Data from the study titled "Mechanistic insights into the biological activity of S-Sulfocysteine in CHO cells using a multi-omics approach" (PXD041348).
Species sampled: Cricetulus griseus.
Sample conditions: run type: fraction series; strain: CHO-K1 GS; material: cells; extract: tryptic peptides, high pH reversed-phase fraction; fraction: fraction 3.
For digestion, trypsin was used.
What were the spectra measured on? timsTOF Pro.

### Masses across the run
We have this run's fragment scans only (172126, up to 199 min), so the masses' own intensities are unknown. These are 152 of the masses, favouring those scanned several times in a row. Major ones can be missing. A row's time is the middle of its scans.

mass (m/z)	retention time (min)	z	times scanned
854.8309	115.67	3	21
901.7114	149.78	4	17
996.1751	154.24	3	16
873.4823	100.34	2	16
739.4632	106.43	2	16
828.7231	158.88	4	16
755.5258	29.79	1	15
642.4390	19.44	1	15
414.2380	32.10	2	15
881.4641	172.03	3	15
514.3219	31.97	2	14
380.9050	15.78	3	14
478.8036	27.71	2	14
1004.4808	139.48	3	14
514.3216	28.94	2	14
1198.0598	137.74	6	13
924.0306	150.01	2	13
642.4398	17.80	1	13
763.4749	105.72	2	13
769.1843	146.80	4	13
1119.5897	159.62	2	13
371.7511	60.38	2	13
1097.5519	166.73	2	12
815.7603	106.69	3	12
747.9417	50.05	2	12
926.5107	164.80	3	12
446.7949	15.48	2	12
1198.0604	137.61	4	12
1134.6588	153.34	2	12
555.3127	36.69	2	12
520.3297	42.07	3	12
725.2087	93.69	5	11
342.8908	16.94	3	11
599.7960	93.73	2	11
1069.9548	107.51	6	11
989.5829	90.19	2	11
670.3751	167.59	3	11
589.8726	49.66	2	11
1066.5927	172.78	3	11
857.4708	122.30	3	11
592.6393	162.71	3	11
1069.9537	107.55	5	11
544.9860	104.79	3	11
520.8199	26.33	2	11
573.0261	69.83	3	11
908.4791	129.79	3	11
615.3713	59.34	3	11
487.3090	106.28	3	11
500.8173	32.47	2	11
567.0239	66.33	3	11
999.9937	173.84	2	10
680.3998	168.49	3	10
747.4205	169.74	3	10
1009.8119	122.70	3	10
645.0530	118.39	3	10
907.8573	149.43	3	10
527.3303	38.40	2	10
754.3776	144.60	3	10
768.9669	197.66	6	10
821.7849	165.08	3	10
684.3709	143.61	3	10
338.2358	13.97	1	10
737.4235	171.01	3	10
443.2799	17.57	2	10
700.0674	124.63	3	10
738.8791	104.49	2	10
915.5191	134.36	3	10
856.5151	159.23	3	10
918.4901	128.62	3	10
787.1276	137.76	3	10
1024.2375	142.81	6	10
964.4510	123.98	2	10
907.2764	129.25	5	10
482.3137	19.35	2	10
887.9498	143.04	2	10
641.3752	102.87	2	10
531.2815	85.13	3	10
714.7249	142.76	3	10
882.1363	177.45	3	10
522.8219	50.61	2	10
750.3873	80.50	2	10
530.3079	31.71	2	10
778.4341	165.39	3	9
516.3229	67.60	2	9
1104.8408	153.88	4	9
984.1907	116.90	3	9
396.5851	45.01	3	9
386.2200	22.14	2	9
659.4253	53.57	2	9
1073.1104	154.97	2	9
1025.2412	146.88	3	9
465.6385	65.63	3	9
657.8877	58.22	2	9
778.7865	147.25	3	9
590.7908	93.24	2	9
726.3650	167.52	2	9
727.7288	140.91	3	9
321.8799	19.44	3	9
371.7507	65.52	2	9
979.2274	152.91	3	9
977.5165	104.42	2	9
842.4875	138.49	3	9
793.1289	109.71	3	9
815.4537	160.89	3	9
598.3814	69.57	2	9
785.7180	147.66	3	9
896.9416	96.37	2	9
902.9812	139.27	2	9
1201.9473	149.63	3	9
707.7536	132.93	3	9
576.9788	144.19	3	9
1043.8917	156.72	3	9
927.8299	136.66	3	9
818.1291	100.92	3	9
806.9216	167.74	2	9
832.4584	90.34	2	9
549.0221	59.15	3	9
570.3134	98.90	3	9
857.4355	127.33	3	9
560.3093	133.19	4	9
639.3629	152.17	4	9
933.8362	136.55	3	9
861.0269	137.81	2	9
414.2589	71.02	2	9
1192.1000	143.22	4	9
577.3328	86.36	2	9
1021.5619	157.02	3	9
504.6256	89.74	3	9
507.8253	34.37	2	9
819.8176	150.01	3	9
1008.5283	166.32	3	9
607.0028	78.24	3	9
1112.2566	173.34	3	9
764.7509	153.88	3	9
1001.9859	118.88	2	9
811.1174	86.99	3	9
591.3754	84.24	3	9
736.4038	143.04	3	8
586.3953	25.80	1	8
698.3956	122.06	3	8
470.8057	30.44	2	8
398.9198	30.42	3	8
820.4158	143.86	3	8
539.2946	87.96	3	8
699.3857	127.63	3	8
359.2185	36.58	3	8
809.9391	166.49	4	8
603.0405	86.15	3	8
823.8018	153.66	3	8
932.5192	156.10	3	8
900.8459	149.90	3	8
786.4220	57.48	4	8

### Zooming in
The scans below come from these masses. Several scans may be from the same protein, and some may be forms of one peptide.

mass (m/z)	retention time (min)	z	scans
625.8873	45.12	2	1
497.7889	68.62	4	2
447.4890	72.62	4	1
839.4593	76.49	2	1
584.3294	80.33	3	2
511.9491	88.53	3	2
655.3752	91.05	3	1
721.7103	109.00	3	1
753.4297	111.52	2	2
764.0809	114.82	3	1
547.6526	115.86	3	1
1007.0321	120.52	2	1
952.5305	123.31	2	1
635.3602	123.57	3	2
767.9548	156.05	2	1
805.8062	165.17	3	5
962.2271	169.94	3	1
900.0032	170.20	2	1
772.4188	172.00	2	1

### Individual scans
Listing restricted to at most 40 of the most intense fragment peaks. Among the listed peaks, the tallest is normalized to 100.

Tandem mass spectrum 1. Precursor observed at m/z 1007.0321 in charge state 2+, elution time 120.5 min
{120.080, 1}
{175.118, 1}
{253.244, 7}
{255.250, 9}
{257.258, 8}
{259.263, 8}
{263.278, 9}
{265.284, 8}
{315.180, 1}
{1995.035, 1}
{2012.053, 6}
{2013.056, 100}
Fragment annotation: 120.080 is imm(F), 175.118 is y1, 2013.056 is precursor
Peptide: [+304.2071]-SITAQSTFNDLQDLR - 60%

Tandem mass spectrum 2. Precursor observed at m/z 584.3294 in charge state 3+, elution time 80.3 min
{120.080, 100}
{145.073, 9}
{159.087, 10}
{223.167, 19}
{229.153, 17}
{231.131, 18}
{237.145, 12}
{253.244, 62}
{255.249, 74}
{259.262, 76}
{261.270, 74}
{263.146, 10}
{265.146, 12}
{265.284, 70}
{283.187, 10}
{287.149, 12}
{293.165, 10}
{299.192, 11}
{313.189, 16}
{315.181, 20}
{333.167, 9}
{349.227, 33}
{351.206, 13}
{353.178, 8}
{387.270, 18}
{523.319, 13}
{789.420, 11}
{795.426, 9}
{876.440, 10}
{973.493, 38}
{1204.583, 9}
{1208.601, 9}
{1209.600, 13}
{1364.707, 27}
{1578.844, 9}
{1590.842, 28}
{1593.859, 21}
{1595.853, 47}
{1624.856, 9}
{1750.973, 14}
Fragment annotation: 120.080 is imm(F), 387.270 is y3, 523.319 is b2, 876.440 is y8, 973.493 is y9, 1364.707 is b10, 1750.973 is precursor
Peptide: [+304.2071]-AFVRPSGTEDIVR - 90%

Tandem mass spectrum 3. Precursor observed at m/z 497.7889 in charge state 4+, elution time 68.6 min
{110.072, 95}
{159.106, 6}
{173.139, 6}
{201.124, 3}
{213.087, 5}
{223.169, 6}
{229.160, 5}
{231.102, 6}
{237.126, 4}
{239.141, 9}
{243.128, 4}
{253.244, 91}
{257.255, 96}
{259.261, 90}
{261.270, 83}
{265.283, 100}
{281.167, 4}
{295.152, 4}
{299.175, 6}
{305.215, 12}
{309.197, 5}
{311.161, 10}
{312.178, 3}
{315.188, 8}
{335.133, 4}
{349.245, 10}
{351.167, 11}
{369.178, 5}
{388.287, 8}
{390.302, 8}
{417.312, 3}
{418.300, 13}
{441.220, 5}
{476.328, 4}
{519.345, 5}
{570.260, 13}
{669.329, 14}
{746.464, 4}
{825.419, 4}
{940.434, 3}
Fragment annotation: 110.072 is imm(H), 295.152 is y2-NH3, 305.215 is tag ion, 312.178 is y2, 369.178 is internal PDGV, 390.302 is a1, 418.300 is b1, 441.220 is y3, 476.328 is b3²⁺, 519.345 is b2, 570.260 is y4, 669.329 is y5, 825.419 is y7, 940.434 is y8
Peptide: [+304.2071]-ITK[+304.2071]PDGVVEEHR - 99%

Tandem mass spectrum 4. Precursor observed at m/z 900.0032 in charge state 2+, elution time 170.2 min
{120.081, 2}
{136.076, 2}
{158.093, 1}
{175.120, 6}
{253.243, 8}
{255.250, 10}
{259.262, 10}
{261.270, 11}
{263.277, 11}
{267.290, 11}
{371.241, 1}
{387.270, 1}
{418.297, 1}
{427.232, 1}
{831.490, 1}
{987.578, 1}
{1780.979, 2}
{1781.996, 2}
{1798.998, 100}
Fragment annotation: 120.081 is imm(F), 136.076 is imm(Y), 158.093 is y1-NH3, 175.120 is y1, 387.270 is y3, 418.297 is b1, 987.578 is b6, 1798.998 is precursor
Peptide: [+304.2071]-INVNEIFYDLVR - 90%

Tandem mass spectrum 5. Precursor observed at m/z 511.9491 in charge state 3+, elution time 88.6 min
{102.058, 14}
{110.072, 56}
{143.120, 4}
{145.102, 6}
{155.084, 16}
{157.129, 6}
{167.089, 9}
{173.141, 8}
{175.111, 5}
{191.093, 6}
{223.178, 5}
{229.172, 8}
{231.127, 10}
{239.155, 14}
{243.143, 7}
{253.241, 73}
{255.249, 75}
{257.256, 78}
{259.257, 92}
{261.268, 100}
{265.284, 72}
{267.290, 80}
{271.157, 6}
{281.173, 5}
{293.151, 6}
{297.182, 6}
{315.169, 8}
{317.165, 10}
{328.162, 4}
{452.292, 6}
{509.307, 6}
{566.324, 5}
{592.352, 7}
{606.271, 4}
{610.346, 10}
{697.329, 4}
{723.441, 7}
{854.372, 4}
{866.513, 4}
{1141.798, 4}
Fragment annotation: no ion series assigned
Peptide: no confident match

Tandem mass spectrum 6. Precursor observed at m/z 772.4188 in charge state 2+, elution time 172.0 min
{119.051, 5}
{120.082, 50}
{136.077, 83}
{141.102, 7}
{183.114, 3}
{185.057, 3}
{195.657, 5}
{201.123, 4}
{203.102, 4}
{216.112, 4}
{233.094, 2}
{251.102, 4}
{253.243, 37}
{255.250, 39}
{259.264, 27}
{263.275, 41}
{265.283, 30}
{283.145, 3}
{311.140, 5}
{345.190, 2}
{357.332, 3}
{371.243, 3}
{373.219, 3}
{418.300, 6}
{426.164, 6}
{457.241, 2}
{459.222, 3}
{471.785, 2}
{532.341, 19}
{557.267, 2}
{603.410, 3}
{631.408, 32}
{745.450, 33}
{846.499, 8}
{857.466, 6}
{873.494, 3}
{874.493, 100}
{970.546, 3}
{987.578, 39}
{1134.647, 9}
Fragment annotation: 120.082 is imm(F), 136.077 is imm(Y), 283.145 is internal FY-CO, 311.140 is internal FY, 418.300 is b1, 426.164 is internal FYD, 532.341 is b2, 557.267 is y4, 603.410 is a3, 631.408 is b3, 745.450 is b4, 846.499 is a5, 857.466 is b5-NH3, 874.493 is b5, 970.546 is b6-NH3, 987.578 is b6, 1134.647 is b7
Peptide: [+304.2071]-INVNEIFYDL - 99%

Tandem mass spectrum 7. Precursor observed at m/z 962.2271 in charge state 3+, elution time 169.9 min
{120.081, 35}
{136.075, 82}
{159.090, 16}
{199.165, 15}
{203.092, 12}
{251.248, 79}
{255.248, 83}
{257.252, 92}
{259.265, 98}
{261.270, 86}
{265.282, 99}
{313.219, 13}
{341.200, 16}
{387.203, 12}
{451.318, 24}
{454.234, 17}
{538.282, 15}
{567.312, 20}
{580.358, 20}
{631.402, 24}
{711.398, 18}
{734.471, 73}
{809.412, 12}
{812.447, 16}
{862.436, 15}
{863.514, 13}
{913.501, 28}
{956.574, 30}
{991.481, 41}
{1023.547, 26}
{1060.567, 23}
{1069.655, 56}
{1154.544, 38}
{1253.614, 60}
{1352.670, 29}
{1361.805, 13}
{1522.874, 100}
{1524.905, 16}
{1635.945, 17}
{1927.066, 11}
Fragment annotation: 387.203 is internal ILC[+57.0215], 451.318 is y1, 567.312 is internal PENLI, 631.402 is b4, 734.471 is y4, 863.514 is y5, 956.574 is b7, 1023.547 is y6, 1069.655 is b8, 1522.874 is b12, 1635.945 is b13
Peptide: [+304.2071]-VGGIPEVLPENLIILC[+57.0215]EPSVK[+304.2071] - 90%

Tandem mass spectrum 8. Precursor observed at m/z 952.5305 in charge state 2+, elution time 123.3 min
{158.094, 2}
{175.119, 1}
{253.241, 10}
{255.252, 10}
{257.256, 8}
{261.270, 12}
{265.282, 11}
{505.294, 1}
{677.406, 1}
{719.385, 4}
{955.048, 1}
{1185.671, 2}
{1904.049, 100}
Fragment annotation: 158.094 is y1-NH3, 175.119 is y1, 505.294 is b2, 719.385 is b4, 1185.671 is y11, 1904.049 is precursor
Peptide: [+304.2071]-EAVDPQQAAFVVIGR - 60%

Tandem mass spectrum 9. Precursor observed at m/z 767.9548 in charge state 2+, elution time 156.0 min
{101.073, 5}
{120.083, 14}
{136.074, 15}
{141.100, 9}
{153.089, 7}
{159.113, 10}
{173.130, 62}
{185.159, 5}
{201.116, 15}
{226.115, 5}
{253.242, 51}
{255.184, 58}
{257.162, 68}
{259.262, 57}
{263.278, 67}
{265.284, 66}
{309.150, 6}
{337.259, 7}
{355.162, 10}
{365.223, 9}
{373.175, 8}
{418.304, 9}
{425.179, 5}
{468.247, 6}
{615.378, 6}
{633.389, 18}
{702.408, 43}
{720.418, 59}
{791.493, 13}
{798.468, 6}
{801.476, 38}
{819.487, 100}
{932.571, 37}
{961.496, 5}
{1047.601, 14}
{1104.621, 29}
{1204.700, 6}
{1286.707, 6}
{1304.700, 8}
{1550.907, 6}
Fragment annotation: 418.304 is b1, 615.378 is b3-H2O, 633.389 is b3, 702.408 is b4-H2O, 720.418 is b4, 791.493 is a5, 801.476 is b5-H2O, 819.487 is b5, 932.571 is b6, 1047.601 is b7, 1104.621 is b8
Peptide: [+304.2071]-LSQSVIDGVTVL - 99%

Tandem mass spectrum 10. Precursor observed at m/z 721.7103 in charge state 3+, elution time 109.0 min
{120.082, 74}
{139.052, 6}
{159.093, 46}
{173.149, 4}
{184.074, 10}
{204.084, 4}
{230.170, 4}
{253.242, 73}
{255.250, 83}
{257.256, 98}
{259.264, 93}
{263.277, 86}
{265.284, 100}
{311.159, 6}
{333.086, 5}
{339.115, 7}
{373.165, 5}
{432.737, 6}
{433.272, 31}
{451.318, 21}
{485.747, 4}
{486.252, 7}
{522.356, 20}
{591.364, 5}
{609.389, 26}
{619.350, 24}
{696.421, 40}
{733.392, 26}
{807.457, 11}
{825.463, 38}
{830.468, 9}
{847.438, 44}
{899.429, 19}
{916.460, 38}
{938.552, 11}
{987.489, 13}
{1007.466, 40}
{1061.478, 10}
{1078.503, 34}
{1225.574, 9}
Fragment annotation: 120.082 is imm(F), 159.093 is imm(W), 433.272 is b1, 451.318 is y1, 522.356 is y2, 609.389 is y3, 619.350 is b2, 696.421 is y4, 733.392 is b3, 807.457 is y5-H2O, 825.463 is y5, 847.438 is b4, 938.552 is y6, 1007.466 is b5, 1061.478 is b6-NH3, 1078.503 is b6, 1225.574 is b7
Peptide: [+304.2071]-QWNNC[+57.0215]AFLESSAK[+304.2071] - 99%

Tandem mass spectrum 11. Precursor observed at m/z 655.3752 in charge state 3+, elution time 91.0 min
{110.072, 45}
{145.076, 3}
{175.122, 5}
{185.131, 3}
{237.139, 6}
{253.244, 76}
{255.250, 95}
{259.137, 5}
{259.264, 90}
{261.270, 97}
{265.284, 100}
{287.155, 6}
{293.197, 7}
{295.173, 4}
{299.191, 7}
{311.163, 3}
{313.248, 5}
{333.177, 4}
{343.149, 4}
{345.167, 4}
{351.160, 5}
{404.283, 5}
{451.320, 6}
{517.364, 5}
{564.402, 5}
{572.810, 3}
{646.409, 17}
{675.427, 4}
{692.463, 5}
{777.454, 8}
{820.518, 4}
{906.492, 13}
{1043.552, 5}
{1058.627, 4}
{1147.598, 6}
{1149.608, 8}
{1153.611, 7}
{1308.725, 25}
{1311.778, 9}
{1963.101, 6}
Fragment annotation: 110.072 is imm(H), 404.283 is b1, 451.320 is y1, 517.364 is b2, 564.402 is y2, 646.409 is b3, 692.463 is y3, 777.454 is b4, 820.518 is y4, 906.492 is b5, 1043.552 is b6, 1058.627 is y6
Peptide: [+304.2071]-VLEMEHTQQLK[+304.2071] - 99%

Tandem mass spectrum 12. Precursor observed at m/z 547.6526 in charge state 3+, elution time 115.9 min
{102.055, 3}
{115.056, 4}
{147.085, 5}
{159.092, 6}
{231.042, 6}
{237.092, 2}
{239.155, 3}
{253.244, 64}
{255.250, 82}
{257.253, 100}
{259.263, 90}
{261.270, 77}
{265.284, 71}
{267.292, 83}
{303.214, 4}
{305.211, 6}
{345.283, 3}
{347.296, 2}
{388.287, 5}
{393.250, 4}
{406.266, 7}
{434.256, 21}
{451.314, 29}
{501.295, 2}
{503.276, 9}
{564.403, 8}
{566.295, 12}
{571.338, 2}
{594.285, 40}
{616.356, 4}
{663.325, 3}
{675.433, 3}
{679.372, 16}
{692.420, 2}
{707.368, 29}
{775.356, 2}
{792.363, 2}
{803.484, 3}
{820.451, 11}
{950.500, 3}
Fragment annotation: 102.055 is imm(E), 305.211 is tag ion, 434.256 is b1, 451.314 is y1, 564.403 is y2, 566.295 is a2, 594.285 is b2, 675.433 is y3-NH3, 679.372 is a3, 707.368 is b3, 803.484 is y4-H2O, 820.451 is b4
Peptide: [+304.2071]-EC[+57.0215]LLEQIK[+304.2071] - 98%

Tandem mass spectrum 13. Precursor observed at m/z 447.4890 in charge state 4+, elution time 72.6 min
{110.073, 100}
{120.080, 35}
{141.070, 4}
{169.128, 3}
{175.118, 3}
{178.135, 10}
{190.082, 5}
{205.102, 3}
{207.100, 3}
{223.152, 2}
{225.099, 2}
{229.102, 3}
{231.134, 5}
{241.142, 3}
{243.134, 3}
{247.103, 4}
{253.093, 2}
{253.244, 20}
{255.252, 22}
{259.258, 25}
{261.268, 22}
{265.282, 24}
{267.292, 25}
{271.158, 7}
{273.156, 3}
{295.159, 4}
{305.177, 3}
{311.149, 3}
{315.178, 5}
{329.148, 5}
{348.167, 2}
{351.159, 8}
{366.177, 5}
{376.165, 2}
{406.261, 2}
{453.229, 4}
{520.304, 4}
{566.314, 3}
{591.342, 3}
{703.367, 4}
Fragment annotation: 110.073 is imm(H), 120.080 is imm(F), 175.118 is y1, 225.099 is internal DH-CO, 253.093 is internal DH, 366.177 is internal HLD, 406.261 is b1, 453.229 is y3, 520.304 is b2, 566.314 is y4, 591.342 is b3, 703.367 is y5
Peptide: [+304.2071]-TNAQHLDHIMFR - 99%

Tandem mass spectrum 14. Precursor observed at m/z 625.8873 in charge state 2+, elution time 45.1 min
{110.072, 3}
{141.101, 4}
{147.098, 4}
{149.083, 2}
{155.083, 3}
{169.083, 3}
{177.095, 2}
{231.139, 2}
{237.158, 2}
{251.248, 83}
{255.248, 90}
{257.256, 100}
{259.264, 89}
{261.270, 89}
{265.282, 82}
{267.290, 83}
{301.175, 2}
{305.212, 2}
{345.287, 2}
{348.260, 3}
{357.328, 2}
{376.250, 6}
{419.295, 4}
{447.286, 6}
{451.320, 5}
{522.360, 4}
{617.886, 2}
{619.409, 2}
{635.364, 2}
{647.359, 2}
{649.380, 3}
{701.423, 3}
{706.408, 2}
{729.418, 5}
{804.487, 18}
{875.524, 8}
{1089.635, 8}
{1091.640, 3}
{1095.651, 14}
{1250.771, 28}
Fragment annotation: 305.212 is tag ion, 376.250 is b1, 419.295 is a2, 447.286 is b2, 451.320 is y1, 522.360 is y2, 701.423 is a5, 729.418 is b5, 804.487 is y5, 875.524 is y6, 1250.771 is precursor
Peptide: [+304.2071]-AAPGQAK[+304.2071] - 90%

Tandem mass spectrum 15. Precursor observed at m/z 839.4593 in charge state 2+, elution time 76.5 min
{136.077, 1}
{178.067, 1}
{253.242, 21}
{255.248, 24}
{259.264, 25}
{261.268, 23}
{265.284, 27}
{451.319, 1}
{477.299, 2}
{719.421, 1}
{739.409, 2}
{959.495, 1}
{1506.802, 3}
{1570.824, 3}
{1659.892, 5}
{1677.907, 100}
Fragment annotation: 136.077 is imm(Y), 451.319 is y1, 477.299 is b2, 719.421 is b4, 739.409 is y3, 959.495 is y5, 1677.907 is precursor
Peptide: [+304.2071]-ATIEGYC[+57.0215]QK[+304.2071] - 90%

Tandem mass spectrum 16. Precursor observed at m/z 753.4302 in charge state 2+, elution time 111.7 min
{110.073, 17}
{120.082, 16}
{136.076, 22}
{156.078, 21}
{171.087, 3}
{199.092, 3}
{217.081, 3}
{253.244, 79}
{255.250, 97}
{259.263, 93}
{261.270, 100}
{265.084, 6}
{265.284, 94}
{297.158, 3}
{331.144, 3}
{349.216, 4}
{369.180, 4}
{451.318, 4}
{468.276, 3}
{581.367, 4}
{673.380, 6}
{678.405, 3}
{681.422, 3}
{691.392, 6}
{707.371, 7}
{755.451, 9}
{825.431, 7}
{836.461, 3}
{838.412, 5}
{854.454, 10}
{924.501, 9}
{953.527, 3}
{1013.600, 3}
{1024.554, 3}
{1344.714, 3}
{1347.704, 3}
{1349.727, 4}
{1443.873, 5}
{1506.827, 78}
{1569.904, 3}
Fragment annotation: 136.076 is imm(Y), 451.318 is y1, 468.276 is b1, 581.367 is b2, 681.422 is y3, 825.431 is b4, 924.501 is b5
Peptide: [+304.2071]-YLEDVMK[+304.2071] - 90%

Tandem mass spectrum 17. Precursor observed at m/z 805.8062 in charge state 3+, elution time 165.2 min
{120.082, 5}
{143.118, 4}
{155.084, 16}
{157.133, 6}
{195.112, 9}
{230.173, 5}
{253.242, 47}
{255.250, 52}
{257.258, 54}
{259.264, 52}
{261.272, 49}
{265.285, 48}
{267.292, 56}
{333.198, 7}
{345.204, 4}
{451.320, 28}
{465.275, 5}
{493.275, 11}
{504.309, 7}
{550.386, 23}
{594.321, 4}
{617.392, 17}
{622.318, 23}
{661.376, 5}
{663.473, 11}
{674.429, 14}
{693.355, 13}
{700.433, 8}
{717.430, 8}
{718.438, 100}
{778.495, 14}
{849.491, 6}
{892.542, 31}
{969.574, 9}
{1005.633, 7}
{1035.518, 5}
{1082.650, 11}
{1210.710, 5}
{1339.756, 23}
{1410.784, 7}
Fragment annotation: 451.320 is y1, 493.275 is internal PPGLQ, 504.309 is b2, 550.386 is y2, 617.392 is b3, 622.318 is internal PPGLQE, 663.473 is y3, 700.433 is b4-H2O, 718.438 is b4, 778.495 is y4, 849.491 is y13²⁺, 892.542 is y5, 969.574 is b7, 1005.633 is y6, 1082.650 is b8, 1210.710 is b9, 1339.756 is b10, 1410.784 is b11
Peptide: [+304.2071]-QALTPPGLQEAINDLVK[+304.2071] - 99%

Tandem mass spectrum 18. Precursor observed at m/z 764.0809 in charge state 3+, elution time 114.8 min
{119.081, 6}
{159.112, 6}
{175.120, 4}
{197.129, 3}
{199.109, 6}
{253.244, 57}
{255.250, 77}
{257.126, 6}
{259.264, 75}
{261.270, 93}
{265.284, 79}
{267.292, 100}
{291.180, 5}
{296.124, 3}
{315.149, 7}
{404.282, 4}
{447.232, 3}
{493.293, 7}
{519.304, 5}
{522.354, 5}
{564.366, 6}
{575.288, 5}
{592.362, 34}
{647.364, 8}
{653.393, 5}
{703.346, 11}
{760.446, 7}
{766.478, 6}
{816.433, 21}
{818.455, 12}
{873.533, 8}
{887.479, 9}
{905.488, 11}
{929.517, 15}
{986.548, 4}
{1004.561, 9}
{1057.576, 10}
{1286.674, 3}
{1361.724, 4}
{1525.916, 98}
Fragment annotation: 175.120 is y1, 447.232 is y4, 493.293 is b2, 564.366 is a3, 575.288 is y5, 592.362 is b3, 703.346 is y6, 816.433 is y7, 818.455 is b5, 887.479 is b6-H2O, 905.488 is b6, 929.517 is y8, 986.548 is b7-H2O, 1004.561 is b7, 1057.576 is y9, 1286.674 is y11, 1361.724 is b10
Peptide: [+304.2071]-STVPESVTQQILQQSQGR - 99%

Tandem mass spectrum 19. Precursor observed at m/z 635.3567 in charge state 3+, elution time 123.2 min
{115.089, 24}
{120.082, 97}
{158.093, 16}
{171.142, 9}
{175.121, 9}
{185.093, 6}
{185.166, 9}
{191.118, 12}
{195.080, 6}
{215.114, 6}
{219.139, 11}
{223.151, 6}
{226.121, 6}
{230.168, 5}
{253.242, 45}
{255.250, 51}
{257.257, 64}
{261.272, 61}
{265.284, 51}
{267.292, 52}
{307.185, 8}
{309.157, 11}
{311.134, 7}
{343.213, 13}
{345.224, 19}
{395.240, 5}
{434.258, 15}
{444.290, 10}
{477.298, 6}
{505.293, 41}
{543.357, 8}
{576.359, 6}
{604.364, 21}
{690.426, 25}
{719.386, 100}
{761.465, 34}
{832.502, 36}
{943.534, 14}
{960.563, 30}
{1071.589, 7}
Fragment annotation: 120.082 is imm(F), 158.093 is y1-NH3, 175.121 is y1, 215.114 is y2-NH3, 345.224 is y3, 434.258 is b1, 444.290 is y4, 477.298 is a2, 505.293 is b2, 543.357 is y5, 576.359 is a3, 604.364 is b3, 690.426 is y6, 719.386 is b4, 761.465 is y7, 832.502 is y8, 943.534 is y9-NH3, 960.563 is y9, 1071.589 is y10-NH3
Peptide: [+304.2071]-EAVDPQQAAFVVIGR - 99%

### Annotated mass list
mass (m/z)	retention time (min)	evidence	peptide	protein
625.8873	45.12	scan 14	[+304.2071]-AAPGQAK[+304.2071]	Rps19bp1
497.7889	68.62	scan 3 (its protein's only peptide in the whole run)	[+304.2071]-ITK[+304.2071]PDGVVEEHR	Hax1 (rests on one peptide)
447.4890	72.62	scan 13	[+304.2071]-TNAQHLDHIMFR	Pgm3
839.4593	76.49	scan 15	[+304.2071]-ATIEGYC[+57.0215]QK[+304.2071]	Pgm3
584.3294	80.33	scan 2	[+304.2071]-AFVRPSGTEDIVR	Pgm3
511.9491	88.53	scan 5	no label	-
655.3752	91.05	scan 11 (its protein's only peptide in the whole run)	[+304.2071]-VLEMEHTQQLK[+304.2071]	Dtnbp1 (rests on one peptide)
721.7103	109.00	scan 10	[+304.2071]-QWNNC[+57.0215]AFLESSAK[+304.2071]	a variant or close relative of Rap1a
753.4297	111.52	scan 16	[+304.2071]-YLEDVMK[+304.2071]	Pgm3
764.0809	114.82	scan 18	[+304.2071]-STVPESVTQQILQQSQGR	Rps19bp1
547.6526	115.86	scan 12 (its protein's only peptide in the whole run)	[+304.2071]-EC[+57.0215]LLEQIK[+304.2071]	LRRFIP1 (A0A8C2NBE5) (rests on one peptide)
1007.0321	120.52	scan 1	[+304.2071]-SITAQSTFNDLQDLR (uncertain)	Rap1a, if the peptide is right
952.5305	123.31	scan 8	[+304.2071]-EAVDPQQAAFVVIGR (uncertain)	Pgm3, if the peptide is right
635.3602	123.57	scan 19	[+304.2071]-EAVDPQQAAFVVIGR	Pgm3
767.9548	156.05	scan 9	[+304.2071]-LSQSVIDGVTVL	Pgm3
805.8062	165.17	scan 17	[+304.2071]-QALTPPGLQEAINDLVK[+304.2071]	Pgm3
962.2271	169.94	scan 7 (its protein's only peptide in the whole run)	[+304.2071]-VGGIPEVLPENLIILC[+57.0215]EPSVK[+304.2071]	Piga (rests on one peptide)
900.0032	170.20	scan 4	[+304.2071]-INVNEIFYDLVR	Rap1a
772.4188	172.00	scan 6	[+304.2071]-INVNEIFYDL	Rap1a

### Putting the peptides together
- Scans 2, 9, 13, 15, 16, 17 and 19: 7 peptides of Phosphoacetylglucosamine mutase (Pgm3, G3GTC9). These scans cover residues 30-41, 113-127, 136-147, 178-186, 337-343, 470-486 and 493-505 of its 542 residues. Scan 8 may belong here too.
- Scans 4, 6 and 10: 3 peptides of small monomeric GTPase (Rap1a, G3IBI0) or of its close relatives. Scan 1 may belong here too.
- Scans 14 and 18: 2 peptides of Active regulator of SIRT1 (Rps19bp1, G3IHE1). These scans cover residues 21-27 and 86-103 of its 140 residues.